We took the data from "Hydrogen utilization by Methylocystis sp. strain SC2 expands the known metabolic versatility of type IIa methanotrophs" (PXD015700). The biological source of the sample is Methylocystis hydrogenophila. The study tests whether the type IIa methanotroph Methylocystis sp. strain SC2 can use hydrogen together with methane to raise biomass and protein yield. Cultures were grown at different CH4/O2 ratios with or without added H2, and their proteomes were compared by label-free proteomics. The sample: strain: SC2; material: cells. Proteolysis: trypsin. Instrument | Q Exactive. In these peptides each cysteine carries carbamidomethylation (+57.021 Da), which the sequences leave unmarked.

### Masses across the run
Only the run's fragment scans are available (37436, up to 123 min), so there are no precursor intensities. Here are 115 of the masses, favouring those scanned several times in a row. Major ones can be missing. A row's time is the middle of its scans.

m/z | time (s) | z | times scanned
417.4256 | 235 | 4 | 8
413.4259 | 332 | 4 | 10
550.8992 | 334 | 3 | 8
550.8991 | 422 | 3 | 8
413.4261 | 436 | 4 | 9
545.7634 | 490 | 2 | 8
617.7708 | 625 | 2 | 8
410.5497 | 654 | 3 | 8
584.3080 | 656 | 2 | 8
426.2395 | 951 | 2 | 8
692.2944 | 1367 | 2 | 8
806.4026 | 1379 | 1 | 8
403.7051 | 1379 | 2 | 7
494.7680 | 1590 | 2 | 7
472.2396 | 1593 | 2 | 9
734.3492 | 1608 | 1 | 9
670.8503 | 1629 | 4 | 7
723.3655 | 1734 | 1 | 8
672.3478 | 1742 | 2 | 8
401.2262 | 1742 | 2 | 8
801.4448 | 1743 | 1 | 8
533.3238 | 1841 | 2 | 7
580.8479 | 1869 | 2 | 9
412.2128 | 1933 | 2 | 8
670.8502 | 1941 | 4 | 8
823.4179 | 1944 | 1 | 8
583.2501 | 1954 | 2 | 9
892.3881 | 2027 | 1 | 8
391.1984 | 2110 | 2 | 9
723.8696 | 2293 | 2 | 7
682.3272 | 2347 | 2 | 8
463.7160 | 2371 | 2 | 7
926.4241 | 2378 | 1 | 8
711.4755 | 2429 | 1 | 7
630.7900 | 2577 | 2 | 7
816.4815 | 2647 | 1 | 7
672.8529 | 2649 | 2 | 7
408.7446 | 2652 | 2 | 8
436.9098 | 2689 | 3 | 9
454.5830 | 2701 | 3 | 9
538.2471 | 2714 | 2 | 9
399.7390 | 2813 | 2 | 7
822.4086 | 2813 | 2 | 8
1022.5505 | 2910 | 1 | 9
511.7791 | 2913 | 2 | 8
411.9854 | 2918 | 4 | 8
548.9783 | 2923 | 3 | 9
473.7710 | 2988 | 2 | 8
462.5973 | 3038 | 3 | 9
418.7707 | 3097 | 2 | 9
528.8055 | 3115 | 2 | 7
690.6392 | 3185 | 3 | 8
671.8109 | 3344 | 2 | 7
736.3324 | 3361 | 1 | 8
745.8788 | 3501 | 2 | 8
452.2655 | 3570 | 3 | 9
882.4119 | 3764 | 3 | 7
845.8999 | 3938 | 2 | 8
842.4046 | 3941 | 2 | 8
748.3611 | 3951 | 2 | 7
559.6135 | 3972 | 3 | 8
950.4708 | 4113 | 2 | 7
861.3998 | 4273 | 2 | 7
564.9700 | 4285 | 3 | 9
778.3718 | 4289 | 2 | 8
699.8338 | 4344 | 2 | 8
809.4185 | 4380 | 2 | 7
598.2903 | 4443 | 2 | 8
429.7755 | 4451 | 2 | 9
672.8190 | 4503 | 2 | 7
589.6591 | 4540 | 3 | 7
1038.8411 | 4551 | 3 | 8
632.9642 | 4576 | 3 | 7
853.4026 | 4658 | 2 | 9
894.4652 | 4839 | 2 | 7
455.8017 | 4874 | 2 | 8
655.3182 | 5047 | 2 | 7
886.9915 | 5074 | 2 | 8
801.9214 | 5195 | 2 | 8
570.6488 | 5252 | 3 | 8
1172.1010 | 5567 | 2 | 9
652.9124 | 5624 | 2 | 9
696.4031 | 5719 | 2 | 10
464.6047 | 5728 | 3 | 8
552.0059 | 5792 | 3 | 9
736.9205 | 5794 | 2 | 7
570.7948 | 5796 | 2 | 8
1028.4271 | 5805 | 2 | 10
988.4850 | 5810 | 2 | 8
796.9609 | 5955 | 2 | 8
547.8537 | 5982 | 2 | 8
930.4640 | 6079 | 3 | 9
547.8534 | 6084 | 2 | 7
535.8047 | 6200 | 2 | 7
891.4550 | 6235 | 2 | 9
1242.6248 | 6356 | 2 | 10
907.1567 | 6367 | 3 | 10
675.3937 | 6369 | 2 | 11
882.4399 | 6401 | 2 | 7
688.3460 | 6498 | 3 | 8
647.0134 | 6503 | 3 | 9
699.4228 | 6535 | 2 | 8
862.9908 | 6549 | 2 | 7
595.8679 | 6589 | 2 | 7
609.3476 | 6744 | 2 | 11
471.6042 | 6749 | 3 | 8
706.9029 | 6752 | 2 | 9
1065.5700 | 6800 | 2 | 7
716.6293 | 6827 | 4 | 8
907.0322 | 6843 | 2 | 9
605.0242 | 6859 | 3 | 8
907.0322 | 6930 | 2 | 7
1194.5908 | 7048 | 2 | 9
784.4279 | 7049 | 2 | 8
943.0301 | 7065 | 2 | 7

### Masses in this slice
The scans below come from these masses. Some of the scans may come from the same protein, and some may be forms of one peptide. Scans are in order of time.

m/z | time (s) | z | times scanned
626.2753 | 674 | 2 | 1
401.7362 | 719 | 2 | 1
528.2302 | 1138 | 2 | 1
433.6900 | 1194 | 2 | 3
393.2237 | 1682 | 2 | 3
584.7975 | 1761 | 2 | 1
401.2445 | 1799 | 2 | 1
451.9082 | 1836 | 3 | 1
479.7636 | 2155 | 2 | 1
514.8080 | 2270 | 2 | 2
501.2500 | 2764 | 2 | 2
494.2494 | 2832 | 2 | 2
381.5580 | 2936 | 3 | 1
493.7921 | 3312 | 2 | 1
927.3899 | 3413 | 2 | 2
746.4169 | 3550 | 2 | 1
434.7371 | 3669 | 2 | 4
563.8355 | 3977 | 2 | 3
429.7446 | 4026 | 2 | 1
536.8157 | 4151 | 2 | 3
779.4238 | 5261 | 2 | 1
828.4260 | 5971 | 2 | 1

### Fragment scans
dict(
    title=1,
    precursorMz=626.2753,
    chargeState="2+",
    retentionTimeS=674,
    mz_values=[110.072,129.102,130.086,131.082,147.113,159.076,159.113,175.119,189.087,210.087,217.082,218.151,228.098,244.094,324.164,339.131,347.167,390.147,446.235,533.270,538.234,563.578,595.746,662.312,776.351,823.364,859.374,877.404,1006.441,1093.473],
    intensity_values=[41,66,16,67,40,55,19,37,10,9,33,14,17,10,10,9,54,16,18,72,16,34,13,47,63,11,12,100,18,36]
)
Best candidate: ASSETNESVGDR
Reliability: 0.99
Protein: NAD-glutamate dehydrogenase (F7D13_05345, A0ABX6EFD1, Methylocystis rosea)
Annotated peaks: 131.082 (a2), 159.076 (b2), 175.119 (y1), 189.087 (internal SE-CO), 217.082 (internal SE), 228.098 (b3-H2O), 244.094 (internal NE), 347.167 (y3), 446.235 (y4), 533.270 (y5), 538.234 (y10-H2O++), 662.312 (y6), 776.351 (y7), 877.404 (y8), 1006.441 (y9), 1093.473 (y10)

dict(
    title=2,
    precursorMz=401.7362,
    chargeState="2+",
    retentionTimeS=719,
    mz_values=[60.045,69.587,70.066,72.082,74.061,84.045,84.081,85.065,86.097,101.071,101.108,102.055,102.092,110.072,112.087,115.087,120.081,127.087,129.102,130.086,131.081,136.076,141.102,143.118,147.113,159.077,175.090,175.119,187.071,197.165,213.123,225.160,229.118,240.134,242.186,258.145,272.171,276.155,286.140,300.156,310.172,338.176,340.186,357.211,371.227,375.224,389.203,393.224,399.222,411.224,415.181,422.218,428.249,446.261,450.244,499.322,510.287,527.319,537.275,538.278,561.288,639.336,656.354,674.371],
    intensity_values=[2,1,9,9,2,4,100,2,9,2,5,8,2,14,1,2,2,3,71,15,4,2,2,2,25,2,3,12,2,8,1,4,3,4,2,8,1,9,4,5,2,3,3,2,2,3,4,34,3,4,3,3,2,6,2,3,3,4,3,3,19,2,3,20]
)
Best candidate: KIAVDEK
Reliability: 0.55
Competing matches: KIADVEK (confidence 0.40)
Protein: KilA-N domain-containing protein (LMG27198_16120, A0A9W6GTH9, Methylocystis echinoides), if the peptide is right
Annotated peaks (top candidate): 72.082 (imm(V)), 84.045 (imm(E-H2O)), 84.081 (imm(K-NH3)), 86.097 (imm(L/I)), 101.108 (a1), 102.055 (imm(E)), 129.102 (y1-H2O), 130.086 (y1-NH3), 147.113 (y1), 225.160 (b2-NH3), 242.186 (b2), 258.145 (y2-H2O), 276.155 (y2), 286.140 (internal AVD), 393.224 (prec-NH3++), 399.222 (internal IAVD), 415.181 (internal AVDE), 499.322 (a5), 510.287 (b5-NH3), 527.319 (b5), 561.288 (y5), 639.336 (b6-NH3), 674.371 (y6)

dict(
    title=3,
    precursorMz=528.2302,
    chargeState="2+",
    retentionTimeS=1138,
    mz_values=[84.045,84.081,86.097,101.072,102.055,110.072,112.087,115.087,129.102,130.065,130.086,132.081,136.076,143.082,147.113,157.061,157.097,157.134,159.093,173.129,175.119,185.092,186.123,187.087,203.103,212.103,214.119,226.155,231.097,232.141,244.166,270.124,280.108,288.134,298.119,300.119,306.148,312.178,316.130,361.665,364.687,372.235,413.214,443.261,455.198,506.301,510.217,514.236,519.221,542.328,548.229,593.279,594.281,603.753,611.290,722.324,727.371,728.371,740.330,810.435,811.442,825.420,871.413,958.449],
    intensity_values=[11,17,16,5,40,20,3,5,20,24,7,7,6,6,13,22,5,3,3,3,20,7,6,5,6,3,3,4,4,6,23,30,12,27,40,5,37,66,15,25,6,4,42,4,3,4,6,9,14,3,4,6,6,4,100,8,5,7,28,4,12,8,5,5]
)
Best candidate: EWEPSDHR
Reliability: 0.99
Protein: DUF1772 domain-containing protein (F7D13_04255, A0ABX6EES6, Methylocystis rosea)
Annotated peaks: 84.045 (imm(E-H2O)), 102.055 (a1), 110.072 (imm(H)), 112.087 (imm(R-NH3)), 157.097 (internal PS-CO), 159.093 (imm(W)), 175.119 (y1), 185.092 (internal PS), 288.134 (a2), 298.119 (b2-H2O), 300.119 (internal PSD), 306.148 (y5++), 312.178 (y2), 316.130 (b2), 361.665 (y6-H2O++), 455.198 (y7-NH3++), 514.236 (y4), 519.221 (prec-H2O++), 593.279 (y5-H2O), 611.290 (y5), 722.324 (y6-H2O), 740.330 (y6)

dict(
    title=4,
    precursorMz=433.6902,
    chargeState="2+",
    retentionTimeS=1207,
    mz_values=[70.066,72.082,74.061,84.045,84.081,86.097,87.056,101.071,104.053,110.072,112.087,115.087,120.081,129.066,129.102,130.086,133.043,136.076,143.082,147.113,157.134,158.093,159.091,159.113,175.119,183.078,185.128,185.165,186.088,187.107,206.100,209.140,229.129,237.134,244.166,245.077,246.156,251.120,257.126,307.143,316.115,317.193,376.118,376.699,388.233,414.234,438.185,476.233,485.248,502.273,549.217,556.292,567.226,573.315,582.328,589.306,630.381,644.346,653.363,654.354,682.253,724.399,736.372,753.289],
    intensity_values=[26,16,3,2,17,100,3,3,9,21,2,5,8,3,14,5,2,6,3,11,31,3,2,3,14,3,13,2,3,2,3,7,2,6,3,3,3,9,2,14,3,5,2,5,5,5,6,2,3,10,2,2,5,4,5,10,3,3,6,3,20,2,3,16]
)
Best candidate: LADEMCK
Reliability: 0.99
Protein: Methylenetetrahydromethanopterin dehydrogenase (F7D13_12575, A0ABX6EL27, Methylocystis rosea)
Annotated peaks: 84.045 (imm(E-H2O)), 84.081 (imm(K-NH3)), 86.097 (imm(L/I)), 104.053 (imm(M)), 129.102 (y1-H2O), 130.086 (y1-NH3), 133.043 (imm(C(cam))), 147.113 (y1), 157.134 (a2), 185.128 (b2), 245.077 (internal DE), 307.143 (y2), 316.115 (internal ADE), 376.118 (internal DEM), 438.185 (y3), 549.217 (y4-H2O), 567.226 (y4), 682.253 (y5), 753.289 (y6)

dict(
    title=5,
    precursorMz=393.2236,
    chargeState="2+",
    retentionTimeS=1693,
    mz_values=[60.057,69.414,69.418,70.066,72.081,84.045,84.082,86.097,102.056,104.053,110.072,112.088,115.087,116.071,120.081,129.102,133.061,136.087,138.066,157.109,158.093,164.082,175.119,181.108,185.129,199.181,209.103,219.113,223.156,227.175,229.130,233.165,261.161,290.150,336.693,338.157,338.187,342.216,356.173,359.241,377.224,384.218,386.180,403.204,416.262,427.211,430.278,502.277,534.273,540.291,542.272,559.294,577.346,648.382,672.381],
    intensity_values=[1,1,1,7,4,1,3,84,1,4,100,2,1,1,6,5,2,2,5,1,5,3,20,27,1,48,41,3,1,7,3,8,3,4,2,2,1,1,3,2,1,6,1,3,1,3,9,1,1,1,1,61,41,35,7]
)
Best candidate: HAFALAR
Reliability: 0.99
Protein: Methylenetetrahydromethanopterin dehydrogenase (F7D13_12575, A0ABX6EL27, Methylocystis rosea)
Annotated peaks: 86.097 (imm(L/I)), 110.072 (imm(H)), 112.088 (imm(R-NH3)), 120.081 (imm(F)), 157.109 (y1-H2O), 158.093 (y1-NH3), 175.119 (y1), 181.108 (a2), 185.129 (internal AL), 209.103 (b2), 219.113 (internal AF), 229.130 (y2-NH3), 290.150 (internal AFA), 338.157 (b3-H2O), 342.216 (y3-NH3), 356.173 (b3), 359.241 (y3), 384.218 (prec-H2O++), 427.211 (b4), 430.278 (y4), 540.291 (b5), 577.346 (y5), 648.382 (y6)

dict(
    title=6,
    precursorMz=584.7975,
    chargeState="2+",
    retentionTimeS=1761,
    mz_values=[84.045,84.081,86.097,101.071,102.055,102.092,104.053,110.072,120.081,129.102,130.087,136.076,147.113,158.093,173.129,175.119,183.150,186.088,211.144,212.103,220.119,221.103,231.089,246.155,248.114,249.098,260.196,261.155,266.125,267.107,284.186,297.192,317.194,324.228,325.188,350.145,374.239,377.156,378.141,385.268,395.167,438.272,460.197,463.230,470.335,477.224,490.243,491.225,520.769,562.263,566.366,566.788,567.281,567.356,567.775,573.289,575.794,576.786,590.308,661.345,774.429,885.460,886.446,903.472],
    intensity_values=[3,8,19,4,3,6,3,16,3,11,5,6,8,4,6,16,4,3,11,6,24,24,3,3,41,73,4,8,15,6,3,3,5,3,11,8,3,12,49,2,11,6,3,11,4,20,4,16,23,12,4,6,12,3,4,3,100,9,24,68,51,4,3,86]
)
Best candidate: QHEIALCAAR
Reliability: 0.99
Protein: Methylenetetrahydromethanopterin dehydrogenase (F7D13_12575, A0ABX6EL27, Methylocystis rosea)
Annotated peaks: 84.045 (imm(E-H2O)), 86.097 (imm(L/I)), 101.071 (a1), 102.055 (imm(E)), 110.072 (imm(H)), 158.093 (y1-NH3), 175.119 (y1), 246.155 (y2), 248.114 (b2-H2O), 249.098 (b2-NH3), 266.125 (b2), 267.107 (internal HE), 317.194 (y3), 377.156 (b3-H2O), 378.141 (b3-NH3), 395.167 (b3), 460.197 (y4-NH3), 477.224 (y4), 490.243 (b4-H2O), 491.225 (b4-NH3), 520.769 (y9++), 562.263 (b5-NH3), 575.794 (prec-H2O++), 590.308 (y5), 661.345 (y6), 774.429 (y7), 885.460 (y8-H2O), 886.446 (y8-NH3), 903.472 (y8)

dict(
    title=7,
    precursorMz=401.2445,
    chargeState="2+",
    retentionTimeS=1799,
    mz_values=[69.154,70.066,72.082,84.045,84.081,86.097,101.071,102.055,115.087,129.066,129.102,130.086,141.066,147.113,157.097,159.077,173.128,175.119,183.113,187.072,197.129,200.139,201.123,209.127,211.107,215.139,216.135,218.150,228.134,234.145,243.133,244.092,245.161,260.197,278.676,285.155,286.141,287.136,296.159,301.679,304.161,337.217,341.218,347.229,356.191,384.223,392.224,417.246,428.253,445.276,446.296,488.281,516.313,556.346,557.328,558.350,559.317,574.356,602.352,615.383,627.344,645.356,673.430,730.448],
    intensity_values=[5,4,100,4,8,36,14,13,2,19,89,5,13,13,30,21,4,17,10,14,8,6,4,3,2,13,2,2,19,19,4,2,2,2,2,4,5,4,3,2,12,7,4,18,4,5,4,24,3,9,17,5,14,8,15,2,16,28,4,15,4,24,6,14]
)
Best candidate: AGVQVLSK
Reliability: 0.99
Protein: Methylenetetrahydromethanopterin dehydrogenase (F7D13_12575, A0ABX6EL27, Methylocystis rosea)
Annotated peaks: 72.082 (imm(V)), 84.045 (imm(Q-NH3)), 84.081 (imm(K-NH3)), 86.097 (imm(L/I)), 101.071 (a2), 129.066 (b2), 129.102 (y1-H2O), 130.086 (y1-NH3), 147.113 (y1), 157.097 (internal GV), 173.128 (internal LS-CO), 183.113 (internal LS-H2O), 200.139 (a3), 201.123 (internal LS), 215.139 (y4-NH3++), 216.135 (y2-H2O), 228.134 (b3), 234.145 (y2), 278.676 (y5-H2O++), 285.155 (internal GVQ), 337.217 (y6++), 341.218 (internal QVL), 347.229 (y3), 356.191 (b4), 384.223 (internal GVQV), 428.253 (internal QVLS), 446.296 (y4), 556.346 (y5-H2O), 557.328 (y5-NH3), 574.356 (y5), 673.430 (y6), 730.448 (y7)

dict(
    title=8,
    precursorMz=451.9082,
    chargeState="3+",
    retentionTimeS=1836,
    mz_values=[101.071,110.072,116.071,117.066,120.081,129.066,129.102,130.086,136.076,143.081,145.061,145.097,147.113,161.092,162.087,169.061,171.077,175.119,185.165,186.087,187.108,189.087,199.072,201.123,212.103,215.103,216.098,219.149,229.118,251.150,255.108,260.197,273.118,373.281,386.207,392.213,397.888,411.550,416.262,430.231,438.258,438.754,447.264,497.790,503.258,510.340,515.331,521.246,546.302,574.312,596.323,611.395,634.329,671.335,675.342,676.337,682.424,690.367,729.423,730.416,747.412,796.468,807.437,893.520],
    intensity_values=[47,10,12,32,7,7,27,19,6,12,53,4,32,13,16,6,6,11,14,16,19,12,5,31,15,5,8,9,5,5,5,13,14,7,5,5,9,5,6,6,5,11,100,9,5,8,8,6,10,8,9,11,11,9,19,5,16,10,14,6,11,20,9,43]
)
Best candidate: not identified

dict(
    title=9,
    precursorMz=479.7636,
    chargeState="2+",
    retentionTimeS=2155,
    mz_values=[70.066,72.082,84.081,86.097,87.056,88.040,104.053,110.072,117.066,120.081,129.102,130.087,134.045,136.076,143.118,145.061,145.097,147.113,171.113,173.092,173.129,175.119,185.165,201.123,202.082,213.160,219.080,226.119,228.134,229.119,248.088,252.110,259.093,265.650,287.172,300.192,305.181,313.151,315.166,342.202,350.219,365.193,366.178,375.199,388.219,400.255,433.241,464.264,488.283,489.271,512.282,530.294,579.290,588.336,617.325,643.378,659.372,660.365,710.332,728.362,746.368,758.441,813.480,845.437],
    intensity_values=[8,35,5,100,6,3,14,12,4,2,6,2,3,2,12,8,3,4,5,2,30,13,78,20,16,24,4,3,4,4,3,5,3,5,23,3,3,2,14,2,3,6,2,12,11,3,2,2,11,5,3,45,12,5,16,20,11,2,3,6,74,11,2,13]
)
Best candidate: LVEEIAER
Reliability: 0.99
Protein: DNA-protecting protein DprA (dprA, A0ABX6EKI3, Methylocystis rosea)
Annotated peaks: 72.082 (imm(V)), 86.097 (imm(L/I)), 175.119 (y1), 185.165 (a2), 201.123 (internal VE-CO), 213.160 (b2), 229.119 (internal VE), 259.093 (internal EE), 342.202 (b3), 375.199 (y3), 488.283 (y4), 617.325 (y5), 728.362 (y6-H2O), 746.368 (y6), 845.437 (y7)

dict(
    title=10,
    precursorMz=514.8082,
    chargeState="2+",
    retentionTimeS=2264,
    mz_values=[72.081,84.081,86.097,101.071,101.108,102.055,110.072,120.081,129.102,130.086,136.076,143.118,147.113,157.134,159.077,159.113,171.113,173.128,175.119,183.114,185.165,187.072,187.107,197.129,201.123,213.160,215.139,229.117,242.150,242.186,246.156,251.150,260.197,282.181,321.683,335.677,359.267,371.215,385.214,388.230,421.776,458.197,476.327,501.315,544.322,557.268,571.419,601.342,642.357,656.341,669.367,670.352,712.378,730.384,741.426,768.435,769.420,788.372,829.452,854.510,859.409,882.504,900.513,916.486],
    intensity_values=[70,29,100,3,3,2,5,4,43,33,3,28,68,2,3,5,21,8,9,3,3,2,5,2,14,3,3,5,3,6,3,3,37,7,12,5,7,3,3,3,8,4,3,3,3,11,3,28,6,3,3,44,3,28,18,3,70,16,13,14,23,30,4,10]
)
Best candidate: SLSPRDLIK
Reliability: 0.70
Protein: Sensor protein FixL (EHO51_01630, A0A3G8M2L3, Methylocystis rosea), if the peptide is right
Annotated peaks: 84.081 (imm(K-NH3)), 86.097 (imm(L/I)), 101.108 (imm(K)), 129.102 (y1-H2O), 130.086 (y1-NH3), 147.113 (y1), 173.128 (a2), 183.114 (b2-H2O), 201.123 (b2), 229.117 (internal DL), 242.186 (y2-H2O), 260.197 (y2), 656.341 (b6), 741.426 (a7), 769.420 (b7), 854.510 (a8), 882.504 (b8)

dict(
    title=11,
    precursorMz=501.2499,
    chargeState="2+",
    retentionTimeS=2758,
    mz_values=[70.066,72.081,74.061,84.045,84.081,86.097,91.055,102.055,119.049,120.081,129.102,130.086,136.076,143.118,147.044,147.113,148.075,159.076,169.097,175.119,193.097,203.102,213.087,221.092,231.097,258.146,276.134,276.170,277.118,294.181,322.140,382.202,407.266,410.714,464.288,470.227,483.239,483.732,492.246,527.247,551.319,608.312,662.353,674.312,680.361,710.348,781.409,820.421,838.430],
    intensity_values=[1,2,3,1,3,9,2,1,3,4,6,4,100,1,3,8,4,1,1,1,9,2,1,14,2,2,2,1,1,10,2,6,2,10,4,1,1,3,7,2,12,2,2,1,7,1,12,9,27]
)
Best candidate: YGTESGLFK
Reliability: 0.99
Protein: a variant or close relative of Methylenetetrahydromethanopterin dehydrogenase (F7D13_12575, A0ABX6EL27, Methylocystis rosea)
Annotated peaks: 74.061 (imm(T)), 84.045 (imm(E-H2O)), 84.081 (imm(K-NH3)), 86.097 (imm(L/I)), 102.055 (imm(E)), 120.081 (imm(F)), 129.102 (y1-H2O), 130.086 (y1-NH3), 136.076 (imm(Y)), 147.113 (y1), 159.076 (internal GT), 193.097 (a2), 203.102 (internal TE-CO), 213.087 (internal TE-H2O), 221.092 (b2), 231.097 (internal TE), 258.146 (internal SGL), 276.170 (y2-H2O), 294.181 (y2), 322.140 (b3), 382.202 (y7-H2O++), 407.266 (y3), 410.714 (y8-H2O++), 464.288 (y4), 492.246 (prec-H2O++), 551.319 (y5), 662.353 (y6-H2O), 680.361 (y6), 781.409 (y7), 820.421 (y8-H2O), 838.430 (y8)

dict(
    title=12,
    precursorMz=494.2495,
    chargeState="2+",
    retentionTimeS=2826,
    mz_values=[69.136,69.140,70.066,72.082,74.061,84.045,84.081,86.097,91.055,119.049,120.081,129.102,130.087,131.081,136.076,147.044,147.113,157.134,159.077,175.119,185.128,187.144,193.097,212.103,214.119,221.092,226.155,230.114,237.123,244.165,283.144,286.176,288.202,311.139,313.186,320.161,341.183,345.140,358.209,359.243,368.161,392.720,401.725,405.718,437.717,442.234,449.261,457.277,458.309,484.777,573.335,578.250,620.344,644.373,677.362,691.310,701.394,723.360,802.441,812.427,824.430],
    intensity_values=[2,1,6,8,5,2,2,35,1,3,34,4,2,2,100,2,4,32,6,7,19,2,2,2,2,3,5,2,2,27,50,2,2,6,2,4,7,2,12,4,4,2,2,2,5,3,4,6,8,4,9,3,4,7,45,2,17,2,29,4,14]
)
Best candidate: not identified

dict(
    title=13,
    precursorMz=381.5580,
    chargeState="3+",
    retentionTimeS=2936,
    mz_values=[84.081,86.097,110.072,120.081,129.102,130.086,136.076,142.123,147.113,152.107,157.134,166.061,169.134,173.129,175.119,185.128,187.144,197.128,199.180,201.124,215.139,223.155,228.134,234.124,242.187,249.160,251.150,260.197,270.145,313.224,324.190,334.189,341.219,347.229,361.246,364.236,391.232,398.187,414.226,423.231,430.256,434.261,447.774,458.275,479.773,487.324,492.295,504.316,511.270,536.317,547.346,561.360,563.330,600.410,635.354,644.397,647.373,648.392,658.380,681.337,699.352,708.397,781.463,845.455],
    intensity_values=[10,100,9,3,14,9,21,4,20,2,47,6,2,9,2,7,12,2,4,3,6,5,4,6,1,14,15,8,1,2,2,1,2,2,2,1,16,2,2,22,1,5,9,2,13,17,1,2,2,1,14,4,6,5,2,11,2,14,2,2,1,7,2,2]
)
Best candidate: AILHM[Oxidation]LSTLK
Reliability: 0.99
Protein: Methylenetetrahydromethanopterin dehydrogenase (F7D13_12575, A0ABX6EL27, Methylocystis rosea)
Annotated peaks: 84.081 (imm(K-NH3)), 86.097 (imm(L/I)), 110.072 (imm(H)), 129.102 (y1-H2O), 130.086 (y1-NH3), 147.113 (y1), 157.134 (a2), 173.129 (internal LS-CO), 185.128 (b2), 187.144 (internal TL-CO), 197.128 (internal TL-H2O), 201.124 (internal LS), 215.139 (internal TL), 223.155 (internal LH-CO), 242.187 (y2-H2O), 251.150 (internal LH), 260.197 (y2), 361.246 (y3), 364.236 (internal ILH), 391.232 (y7-CH4SO++), 398.187 (internal LHM[Oxidation]), 414.226 (y7-H2O++), 423.231 (y7++), 447.774 (y8-CH4SO++), 479.773 (y8++), 504.316 (y9-CH4SO++), 511.270 (internal ILHM[Oxidation]), 536.317 (y9++), 561.360 (y5), 644.397 (y6-CH4SO), 708.397 (y6), 845.455 (y7)

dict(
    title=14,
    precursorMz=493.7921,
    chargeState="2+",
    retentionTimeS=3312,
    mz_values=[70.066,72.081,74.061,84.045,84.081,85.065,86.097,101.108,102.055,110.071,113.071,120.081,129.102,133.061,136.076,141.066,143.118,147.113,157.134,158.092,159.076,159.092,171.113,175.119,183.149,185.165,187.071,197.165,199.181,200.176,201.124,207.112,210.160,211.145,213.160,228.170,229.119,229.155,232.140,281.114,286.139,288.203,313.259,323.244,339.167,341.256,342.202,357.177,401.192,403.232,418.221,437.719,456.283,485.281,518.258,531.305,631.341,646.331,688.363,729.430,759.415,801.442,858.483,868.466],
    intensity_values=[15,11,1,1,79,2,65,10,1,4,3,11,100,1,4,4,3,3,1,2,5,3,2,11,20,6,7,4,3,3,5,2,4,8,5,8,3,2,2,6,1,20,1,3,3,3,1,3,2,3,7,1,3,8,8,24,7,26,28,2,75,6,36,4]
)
Best candidate: KVIDLWGR
Reliability: 0.99
Protein: DUF1772 domain-containing protein (F7D13_04255, A0ABX6EES6, Methylocystis rosea)
Annotated peaks: 72.081 (imm(V)), 84.081 (imm(K-NH3)), 86.097 (imm(L/I)), 101.108 (a1), 158.092 (y1-NH3), 159.092 (imm(W)), 175.119 (y1), 185.165 (internal VI-CO), 200.176 (a2), 201.124 (internal ID-CO), 210.160 (b2-H2O), 211.145 (b2-NH3), 213.160 (internal VI), 228.170 (b2), 229.119 (internal ID), 232.140 (y2), 313.259 (a3), 323.244 (b3-H2O), 341.256 (b3), 342.202 (internal IDL), 401.192 (y3-NH3), 418.221 (y3), 456.283 (b4), 485.281 (prec-NH3++), 531.305 (y4), 646.331 (y5), 759.415 (y6), 858.483 (y7)

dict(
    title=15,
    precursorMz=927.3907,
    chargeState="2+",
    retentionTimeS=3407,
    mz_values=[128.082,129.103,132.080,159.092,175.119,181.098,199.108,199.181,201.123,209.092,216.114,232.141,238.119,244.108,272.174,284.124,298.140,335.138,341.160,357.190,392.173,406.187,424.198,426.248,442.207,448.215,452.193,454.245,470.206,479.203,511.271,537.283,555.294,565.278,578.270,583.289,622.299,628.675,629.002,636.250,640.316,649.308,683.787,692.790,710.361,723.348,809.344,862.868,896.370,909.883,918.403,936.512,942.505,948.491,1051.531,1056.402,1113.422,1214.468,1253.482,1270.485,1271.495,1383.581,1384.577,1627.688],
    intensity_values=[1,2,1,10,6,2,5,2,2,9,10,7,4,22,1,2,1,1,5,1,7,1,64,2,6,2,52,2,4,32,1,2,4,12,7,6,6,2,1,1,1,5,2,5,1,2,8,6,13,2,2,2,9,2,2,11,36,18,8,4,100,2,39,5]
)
Best candidate: EPGWLGTGCSCAVSCGR
Reliability: 0.99
Protein: Uncharacterized protein (F7D13_09610, A0ABX6EJZ5, Methylocystis rosea)
Annotated peaks: 159.092 (imm(W)), 175.119 (y1), 199.108 (a2), 209.092 (b2-H2O), 216.114 (internal GW-CO), 232.141 (y2), 244.108 (internal GW), 284.124 (b3), 341.160 (internal PGW), 357.190 (internal GWL), 392.173 (y3), 442.207 (a4), 452.193 (b4-H2O), 454.245 (internal PGWL), 470.206 (b4), 479.203 (y4), 555.294 (a5), 565.278 (b5-H2O), 578.270 (y5), 583.289 (b5), 622.299 (b6-H2O), 636.250 (y12++), 640.316 (b6), 649.308 (y6), 683.787 (y13-H2O++), 692.790 (y13++), 723.348 (b7-H2O), 809.344 (y7), 862.868 (y16++), 896.370 (y8), 1056.402 (y9), 1113.422 (y10), 1214.468 (y11), 1253.482 (y12-H2O), 1271.495 (y12), 1384.577 (y13), 1627.688 (y15)

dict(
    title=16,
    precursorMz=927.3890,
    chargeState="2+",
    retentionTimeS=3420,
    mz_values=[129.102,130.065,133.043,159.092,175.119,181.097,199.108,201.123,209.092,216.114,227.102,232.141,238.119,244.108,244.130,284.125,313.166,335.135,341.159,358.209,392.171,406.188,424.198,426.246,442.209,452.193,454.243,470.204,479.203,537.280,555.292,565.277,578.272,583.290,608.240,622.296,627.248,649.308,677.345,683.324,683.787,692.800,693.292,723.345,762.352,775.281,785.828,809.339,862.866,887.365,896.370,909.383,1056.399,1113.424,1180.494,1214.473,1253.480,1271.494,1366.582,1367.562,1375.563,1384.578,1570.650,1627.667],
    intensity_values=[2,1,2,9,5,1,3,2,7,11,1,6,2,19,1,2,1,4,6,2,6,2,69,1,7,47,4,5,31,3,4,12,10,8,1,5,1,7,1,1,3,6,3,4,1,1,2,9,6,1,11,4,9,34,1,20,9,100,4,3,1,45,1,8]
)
The same precursor as scan 15 and at about the same time. Recurring here: scan 15's y9, y10, y11, y12, y13, y13++, y15 and y16++.
Best candidate: EPGWLGTGCSCAVSCGR
Reliability: 0.99
Protein: Uncharacterized protein (F7D13_09610, A0ABX6EJZ5, Methylocystis rosea)
Annotated peaks: 133.043 (imm(C(cam))), 159.092 (imm(W)), 175.119 (y1), 199.108 (a2), 209.092 (b2-H2O), 216.114 (internal GW-CO), 227.102 (b2), 232.141 (y2), 244.108 (internal GW), 284.125 (b3), 341.159 (internal PGW), 392.171 (y3), 442.209 (a4), 452.193 (b4-H2O), 454.243 (internal PGWL), 470.204 (b4), 479.203 (y4), 555.292 (a5), 565.277 (b5-H2O), 578.272 (y5), 583.290 (b5), 622.296 (b6-H2O), 627.248 (y12-H2O++), 649.308 (y6), 683.787 (y13-H2O++), 692.800 (y13++), 723.345 (b7-H2O), 785.828 (y14++), 809.339 (y7), 862.866 (y16++), 896.370 (y8), 1056.399 (y9), 1113.424 (y10), 1214.473 (y11), 1253.480 (y12-H2O), 1271.494 (y12), 1367.562 (y13-NH3), 1375.563 (b13), 1384.578 (y13), 1570.650 (y14), 1627.667 (y15)

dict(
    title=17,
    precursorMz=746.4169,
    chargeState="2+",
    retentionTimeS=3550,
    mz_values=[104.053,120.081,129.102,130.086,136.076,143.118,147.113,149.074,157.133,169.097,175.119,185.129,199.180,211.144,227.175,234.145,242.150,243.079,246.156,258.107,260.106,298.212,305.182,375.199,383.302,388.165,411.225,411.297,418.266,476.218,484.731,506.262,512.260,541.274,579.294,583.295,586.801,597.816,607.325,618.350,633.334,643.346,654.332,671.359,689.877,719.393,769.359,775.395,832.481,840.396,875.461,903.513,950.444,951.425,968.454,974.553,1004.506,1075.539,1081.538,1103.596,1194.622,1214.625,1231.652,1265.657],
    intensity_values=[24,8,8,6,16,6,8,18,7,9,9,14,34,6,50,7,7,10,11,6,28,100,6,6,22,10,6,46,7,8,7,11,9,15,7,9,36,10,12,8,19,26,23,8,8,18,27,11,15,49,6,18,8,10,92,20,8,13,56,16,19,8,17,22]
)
Best candidate: ILALIQADAAHEAR
Reliability: 0.99
Protein: DUF1772 domain-containing protein (F7D13_04255, A0ABX6EES6, Methylocystis rosea)
Annotated peaks: 157.133 (internal LA-CO), 175.119 (y1), 185.129 (internal LA), 199.180 (a2), 227.175 (b2), 242.150 (internal IQ), 246.156 (y2), 258.107 (internal ADA), 298.212 (b3), 375.199 (y3), 383.302 (a4), 411.297 (b4), 476.218 (y9-NH3++), 484.731 (y9++), 512.260 (y4), 541.274 (y10++), 583.295 (y5), 597.816 (y11++), 633.334 (y12++), 654.332 (y6), 689.877 (y13++), 769.359 (y7), 840.396 (y8), 950.444 (y9-H2O), 951.425 (y9-NH3), 968.454 (y9), 1081.538 (y10), 1194.622 (y11), 1265.657 (y12)
Further peaks fit a co-eluting peptide: MQQEAALTAELASK [z=2] - 147.113 (y1), 234.145 (y2), 260.106 (b2), 305.182 (y3), 388.165 (b3), 418.266 (y4), 618.350 (y6), 719.393 (y7), 832.481 (y8), 903.513 (y9), 974.553 (y10), 1103.596 (y11), 1231.652 (y12)

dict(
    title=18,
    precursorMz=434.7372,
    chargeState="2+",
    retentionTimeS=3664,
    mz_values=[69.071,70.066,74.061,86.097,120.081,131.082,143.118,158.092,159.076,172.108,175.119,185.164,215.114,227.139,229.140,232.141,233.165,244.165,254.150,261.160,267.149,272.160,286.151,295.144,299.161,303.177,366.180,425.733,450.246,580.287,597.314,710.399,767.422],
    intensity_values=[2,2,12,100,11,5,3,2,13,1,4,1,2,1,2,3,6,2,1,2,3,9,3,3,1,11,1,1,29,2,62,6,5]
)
Best candidate: TGIFFAGR
Reliability: 0.99
Protein: Methylenetetrahydromethanopterin dehydrogenase (F7D13_12575, A0ABX6EL27, Methylocystis rosea)
Annotated peaks: 74.061 (a1), 86.097 (imm(L/I)), 120.081 (imm(F)), 131.082 (a2), 158.092 (y1-NH3), 159.076 (b2), 175.119 (y1), 215.114 (y2-NH3), 232.141 (y2), 233.165 (internal IF-CO), 244.165 (a3), 254.150 (b3-H2O), 261.160 (internal IF), 267.149 (internal FF-CO), 272.160 (b3), 286.151 (y3-NH3), 295.144 (internal FF), 299.161 (y5++), 303.177 (y3), 366.180 (internal FFA), 425.733 (prec-H2O++), 450.246 (y4), 580.287 (y5-NH3), 597.314 (y5), 710.399 (y6), 767.422 (y7)

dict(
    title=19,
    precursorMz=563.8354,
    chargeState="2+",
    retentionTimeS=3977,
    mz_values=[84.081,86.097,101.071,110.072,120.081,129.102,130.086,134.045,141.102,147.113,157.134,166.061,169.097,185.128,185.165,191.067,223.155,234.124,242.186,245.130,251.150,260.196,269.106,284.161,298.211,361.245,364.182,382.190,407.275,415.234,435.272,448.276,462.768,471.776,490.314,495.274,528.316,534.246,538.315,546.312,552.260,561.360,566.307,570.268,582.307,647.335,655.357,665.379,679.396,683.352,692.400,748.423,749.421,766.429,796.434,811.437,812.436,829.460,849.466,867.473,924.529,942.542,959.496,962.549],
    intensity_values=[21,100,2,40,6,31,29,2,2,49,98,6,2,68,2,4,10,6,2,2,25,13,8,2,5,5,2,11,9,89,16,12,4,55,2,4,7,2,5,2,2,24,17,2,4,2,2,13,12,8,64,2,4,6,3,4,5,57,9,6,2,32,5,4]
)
Compared with scan 13, the neutral mass is about 16.00 Da lighter. Recurring here: scan 13's b2, y1, y2, y3 and y5. Shifted by that mass, divided by the ion's charge: that scan's y6 to 692.400, y7 to 829.460, y7++ to 415.234, y8++ to 471.776, y9++ to 528.316.
Best candidate: AILHMLSTLK
Reliability: 0.99
Protein: Methylenetetrahydromethanopterin dehydrogenase (F7D13_12575, A0ABX6EL27, Methylocystis rosea)
Annotated peaks: 84.081 (imm(K-NH3)), 86.097 (imm(L/I)), 110.072 (imm(H)), 129.102 (y1-H2O), 130.086 (y1-NH3), 147.113 (y1), 157.134 (a2), 185.128 (b2), 223.155 (internal LH-CO), 242.186 (y2-H2O), 245.130 (internal ML), 251.150 (internal LH), 260.196 (y2), 269.106 (internal HM), 298.211 (b3), 361.245 (y3), 382.190 (internal LHM), 407.275 (a4), 415.234 (y7++), 435.272 (b4), 448.276 (y4), 462.768 (y8-H2O++), 471.776 (y8++), 495.274 (internal ILHM), 528.316 (y9++), 538.315 (a5), 561.360 (y5), 566.307 (b5), 679.396 (b6), 692.400 (y6), 748.423 (b7-H2O), 766.429 (b7), 812.436 (y7-NH3), 829.460 (y7), 849.466 (b8-H2O), 867.473 (b8), 924.529 (y8-H2O), 942.542 (y8), 962.549 (b9-H2O)

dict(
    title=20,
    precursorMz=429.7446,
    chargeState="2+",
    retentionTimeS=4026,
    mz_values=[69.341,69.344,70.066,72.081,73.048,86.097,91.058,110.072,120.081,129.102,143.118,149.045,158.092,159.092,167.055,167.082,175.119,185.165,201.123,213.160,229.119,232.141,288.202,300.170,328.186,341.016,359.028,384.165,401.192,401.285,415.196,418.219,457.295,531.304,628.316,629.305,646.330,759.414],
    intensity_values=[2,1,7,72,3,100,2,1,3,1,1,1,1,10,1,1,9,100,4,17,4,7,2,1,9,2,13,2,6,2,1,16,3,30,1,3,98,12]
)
Relative to scan 14, the neutral mass is about 128.10 Da lighter. Shared peaks include that scan's y1, y2, y3, y4, y5 and y6. Moved by the same mass: that scan's b3 to 213.160 (b2 here), b4 to 328.186 (b3 here).
Best candidate: VIDLWGR
Reliability: 0.99
Protein: DUF1772 domain-containing protein (F7D13_04255, A0ABX6EES6, Methylocystis rosea)
Annotated peaks: 72.081 (imm(V)), 86.097 (imm(L/I)), 158.092 (y1-NH3), 159.092 (imm(W)), 175.119 (y1), 185.165 (a2), 201.123 (internal ID-CO), 213.160 (b2), 229.119 (internal ID), 232.141 (y2), 300.170 (internal LW), 328.186 (b3), 401.192 (y3-NH3), 415.196 (internal DLW), 418.219 (y3), 531.304 (y4), 628.316 (y5-H2O), 629.305 (y5-NH3), 646.330 (y5), 759.414 (y6)

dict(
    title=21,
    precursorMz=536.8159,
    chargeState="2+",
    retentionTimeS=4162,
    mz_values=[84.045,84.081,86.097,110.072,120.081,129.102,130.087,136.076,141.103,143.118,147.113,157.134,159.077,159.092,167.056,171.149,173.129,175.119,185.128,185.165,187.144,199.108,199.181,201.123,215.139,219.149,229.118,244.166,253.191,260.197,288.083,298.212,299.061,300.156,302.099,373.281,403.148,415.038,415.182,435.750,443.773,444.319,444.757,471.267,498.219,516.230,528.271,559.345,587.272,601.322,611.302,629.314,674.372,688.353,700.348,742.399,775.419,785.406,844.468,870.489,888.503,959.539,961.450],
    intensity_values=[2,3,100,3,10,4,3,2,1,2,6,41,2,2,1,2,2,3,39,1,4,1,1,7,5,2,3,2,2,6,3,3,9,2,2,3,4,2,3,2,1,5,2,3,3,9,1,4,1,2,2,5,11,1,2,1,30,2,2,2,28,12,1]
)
Best candidate: LALTDDALIK
Reliability: 0.99
Protein: DUF1772 domain-containing protein (F7D13_04255, A0ABX6EES6, Methylocystis rosea)
Annotated peaks: 84.081 (imm(K-NH3)), 86.097 (imm(L/I)), 129.102 (y1-H2O), 130.087 (y1-NH3), 147.113 (y1), 157.134 (a2), 185.128 (b2), 187.144 (internal LT-CO), 215.139 (internal LT), 260.197 (y2), 298.212 (b3), 300.156 (internal DAL), 302.099 (internal DDA), 373.281 (y3), 403.148 (internal TDDA), 415.182 (internal DDAL), 435.750 (y8-H2O++), 444.319 (y4), 444.757 (y8++), 471.267 (y9-H2O++), 559.345 (y5), 601.322 (a6), 611.302 (b6-H2O), 629.314 (b6), 674.372 (y6), 700.348 (b7), 775.419 (y7), 870.489 (y8-H2O), 888.503 (y8), 959.539 (y9)

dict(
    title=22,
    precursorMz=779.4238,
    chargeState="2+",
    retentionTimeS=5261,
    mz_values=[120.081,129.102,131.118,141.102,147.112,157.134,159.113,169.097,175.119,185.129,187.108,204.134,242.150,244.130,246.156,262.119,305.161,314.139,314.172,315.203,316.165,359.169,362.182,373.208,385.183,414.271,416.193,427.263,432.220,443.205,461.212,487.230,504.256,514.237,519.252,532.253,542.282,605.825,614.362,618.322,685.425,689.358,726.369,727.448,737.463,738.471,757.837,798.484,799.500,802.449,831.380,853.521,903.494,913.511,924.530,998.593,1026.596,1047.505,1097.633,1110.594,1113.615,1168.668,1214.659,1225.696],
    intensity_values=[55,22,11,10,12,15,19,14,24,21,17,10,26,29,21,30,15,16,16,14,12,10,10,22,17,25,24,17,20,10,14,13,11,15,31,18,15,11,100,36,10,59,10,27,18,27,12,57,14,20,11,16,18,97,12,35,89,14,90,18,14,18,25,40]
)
Best candidate: FGGAGAALDALPSLAAR
Reliability: 0.99
Protein: DNA-protecting protein DprA (dprA, A0ABX6EKI3, Methylocystis rosea)
Annotated peaks: 120.081 (imm(F)), 157.134 (internal AL-CO), 175.119 (y1), 185.129 (internal AL), 246.156 (y2), 262.119 (b3), 443.205 (b6-H2O), 461.212 (b6), 504.256 (a7), 514.237 (b7-H2O), 532.253 (b7), 614.362 (y6), 727.448 (y7), 798.484 (y8), 913.511 (y9), 1026.596 (y10), 1097.633 (y11), 1168.668 (y12), 1225.696 (y13)

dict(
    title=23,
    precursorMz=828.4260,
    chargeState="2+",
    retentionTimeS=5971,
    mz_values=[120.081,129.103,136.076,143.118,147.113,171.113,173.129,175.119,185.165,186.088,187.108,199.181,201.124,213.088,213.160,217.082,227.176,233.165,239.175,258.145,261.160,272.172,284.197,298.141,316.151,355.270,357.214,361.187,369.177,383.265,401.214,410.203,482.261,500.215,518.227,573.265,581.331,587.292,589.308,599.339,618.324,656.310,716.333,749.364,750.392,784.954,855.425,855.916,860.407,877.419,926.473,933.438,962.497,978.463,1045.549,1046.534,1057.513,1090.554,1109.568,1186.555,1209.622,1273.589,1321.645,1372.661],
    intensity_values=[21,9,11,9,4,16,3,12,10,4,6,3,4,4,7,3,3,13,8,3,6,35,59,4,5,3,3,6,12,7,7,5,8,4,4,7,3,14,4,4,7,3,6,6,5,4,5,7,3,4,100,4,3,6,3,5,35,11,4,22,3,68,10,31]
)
Best candidate: GLIVSEMPIEWEPR
Reliability: 0.99
Protein: DNA-protecting protein DprA (dprA, A0ABX6EKI3, Methylocystis rosea)
Annotated peaks: 143.118 (a2), 171.113 (b2), 175.119 (y1), 185.165 (internal IV-CO), 187.108 (internal VS), 199.181 (internal LI-CO), 213.160 (internal IV), 217.082 (internal SE), 227.176 (internal LI), 272.172 (y2), 284.197 (b3), 298.141 (internal VSE-H2O), 316.151 (internal VSE), 355.270 (a4), 383.265 (b4), 401.214 (y3), 581.331 (b6-H2O), 587.292 (y4), 599.339 (b6), 716.333 (y5), 926.473 (y7), 1057.513 (y8), 1186.555 (y9), 1273.589 (y10), 1372.661 (y11)

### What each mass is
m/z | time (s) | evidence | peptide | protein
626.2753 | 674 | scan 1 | ASSETNESVGDR | NAD-glutamate dehydrogenase (A0ABX6EFD1)
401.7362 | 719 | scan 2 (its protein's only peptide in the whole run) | KIAVDEK (uncertain) | KilA-N domain-containing protein (A0A9W6GTH9), if the peptide is right (rests on one peptide)
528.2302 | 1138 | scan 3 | EWEPSDHR | DUF1772 domain-containing protein (A0ABX6EES6)
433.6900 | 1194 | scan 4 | LADEMCK | Methylenetetrahydromethanopterin dehydrogenase (A0ABX6EL27)
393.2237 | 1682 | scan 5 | HAFALAR | Methylenetetrahydromethanopterin dehydrogenase (A0ABX6EL27)
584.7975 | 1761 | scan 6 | QHEIALCAAR | Methylenetetrahydromethanopterin dehydrogenase (A0ABX6EL27)
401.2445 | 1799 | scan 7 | AGVQVLSK | Methylenetetrahydromethanopterin dehydrogenase (A0ABX6EL27)
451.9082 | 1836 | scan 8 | unlabelled | -
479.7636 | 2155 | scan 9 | LVEEIAER | dprA
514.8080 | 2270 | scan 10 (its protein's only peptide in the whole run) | SLSPRDLIK (uncertain) | Sensor protein FixL (A0A3G8M2L3), if the peptide is right (rests on one peptide)
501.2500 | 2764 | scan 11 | YGTESGLFK | a variant or close relative of Methylenetetrahydromethanopterin dehydrogenase (A0ABX6EL27)
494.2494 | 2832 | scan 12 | unlabelled | -
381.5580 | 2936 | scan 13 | AILHM[Oxidation]LSTLK | Methylenetetrahydromethanopterin dehydrogenase (A0ABX6EL27)
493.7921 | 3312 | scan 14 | KVIDLWGR | DUF1772 domain-containing protein (A0ABX6EES6)
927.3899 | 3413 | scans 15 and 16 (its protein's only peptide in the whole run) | EPGWLGTGCSCAVSCGR | Uncharacterized protein (A0ABX6EJZ5) (rests on one peptide)
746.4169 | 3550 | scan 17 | ILALIQADAAHEAR | DUF1772 domain-containing protein (A0ABX6EES6)
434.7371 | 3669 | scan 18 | TGIFFAGR | Methylenetetrahydromethanopterin dehydrogenase (A0ABX6EL27)
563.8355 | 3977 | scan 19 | AILHMLSTLK | Methylenetetrahydromethanopterin dehydrogenase (A0ABX6EL27)
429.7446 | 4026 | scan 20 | VIDLWGR | DUF1772 domain-containing protein (A0ABX6EES6)
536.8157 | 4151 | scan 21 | LALTDDALIK | DUF1772 domain-containing protein (A0ABX6EES6)
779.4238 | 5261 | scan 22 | FGGAGAALDALPSLAAR | dprA
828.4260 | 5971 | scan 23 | GLIVSEMPIEWEPR | dprA

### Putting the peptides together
- Scans 3, 14, 17, 20 and 21: 5 peptides of DUF1772 domain-containing protein (F7D13_04255, A0ABX6EES6, Methylocystis rosea). These scans cover residues 30-47 and 100-121 of its 142 residues.
- Scans 4, 5, 6, 7, 11, 13, 18 and 19: 7 peptides of Methylenetetrahydromethanopterin dehydrogenase (F7D13_12575, A0ABX6EL27, Methylocystis rosea) or of its close relatives.
- Scans 9, 22 and 23: 3 peptides of DNA-protecting protein DprA (dprA, A0ABX6EKI3, Methylocystis rosea). These scans cover residues 38-54 and 189-210 of its 426 residues.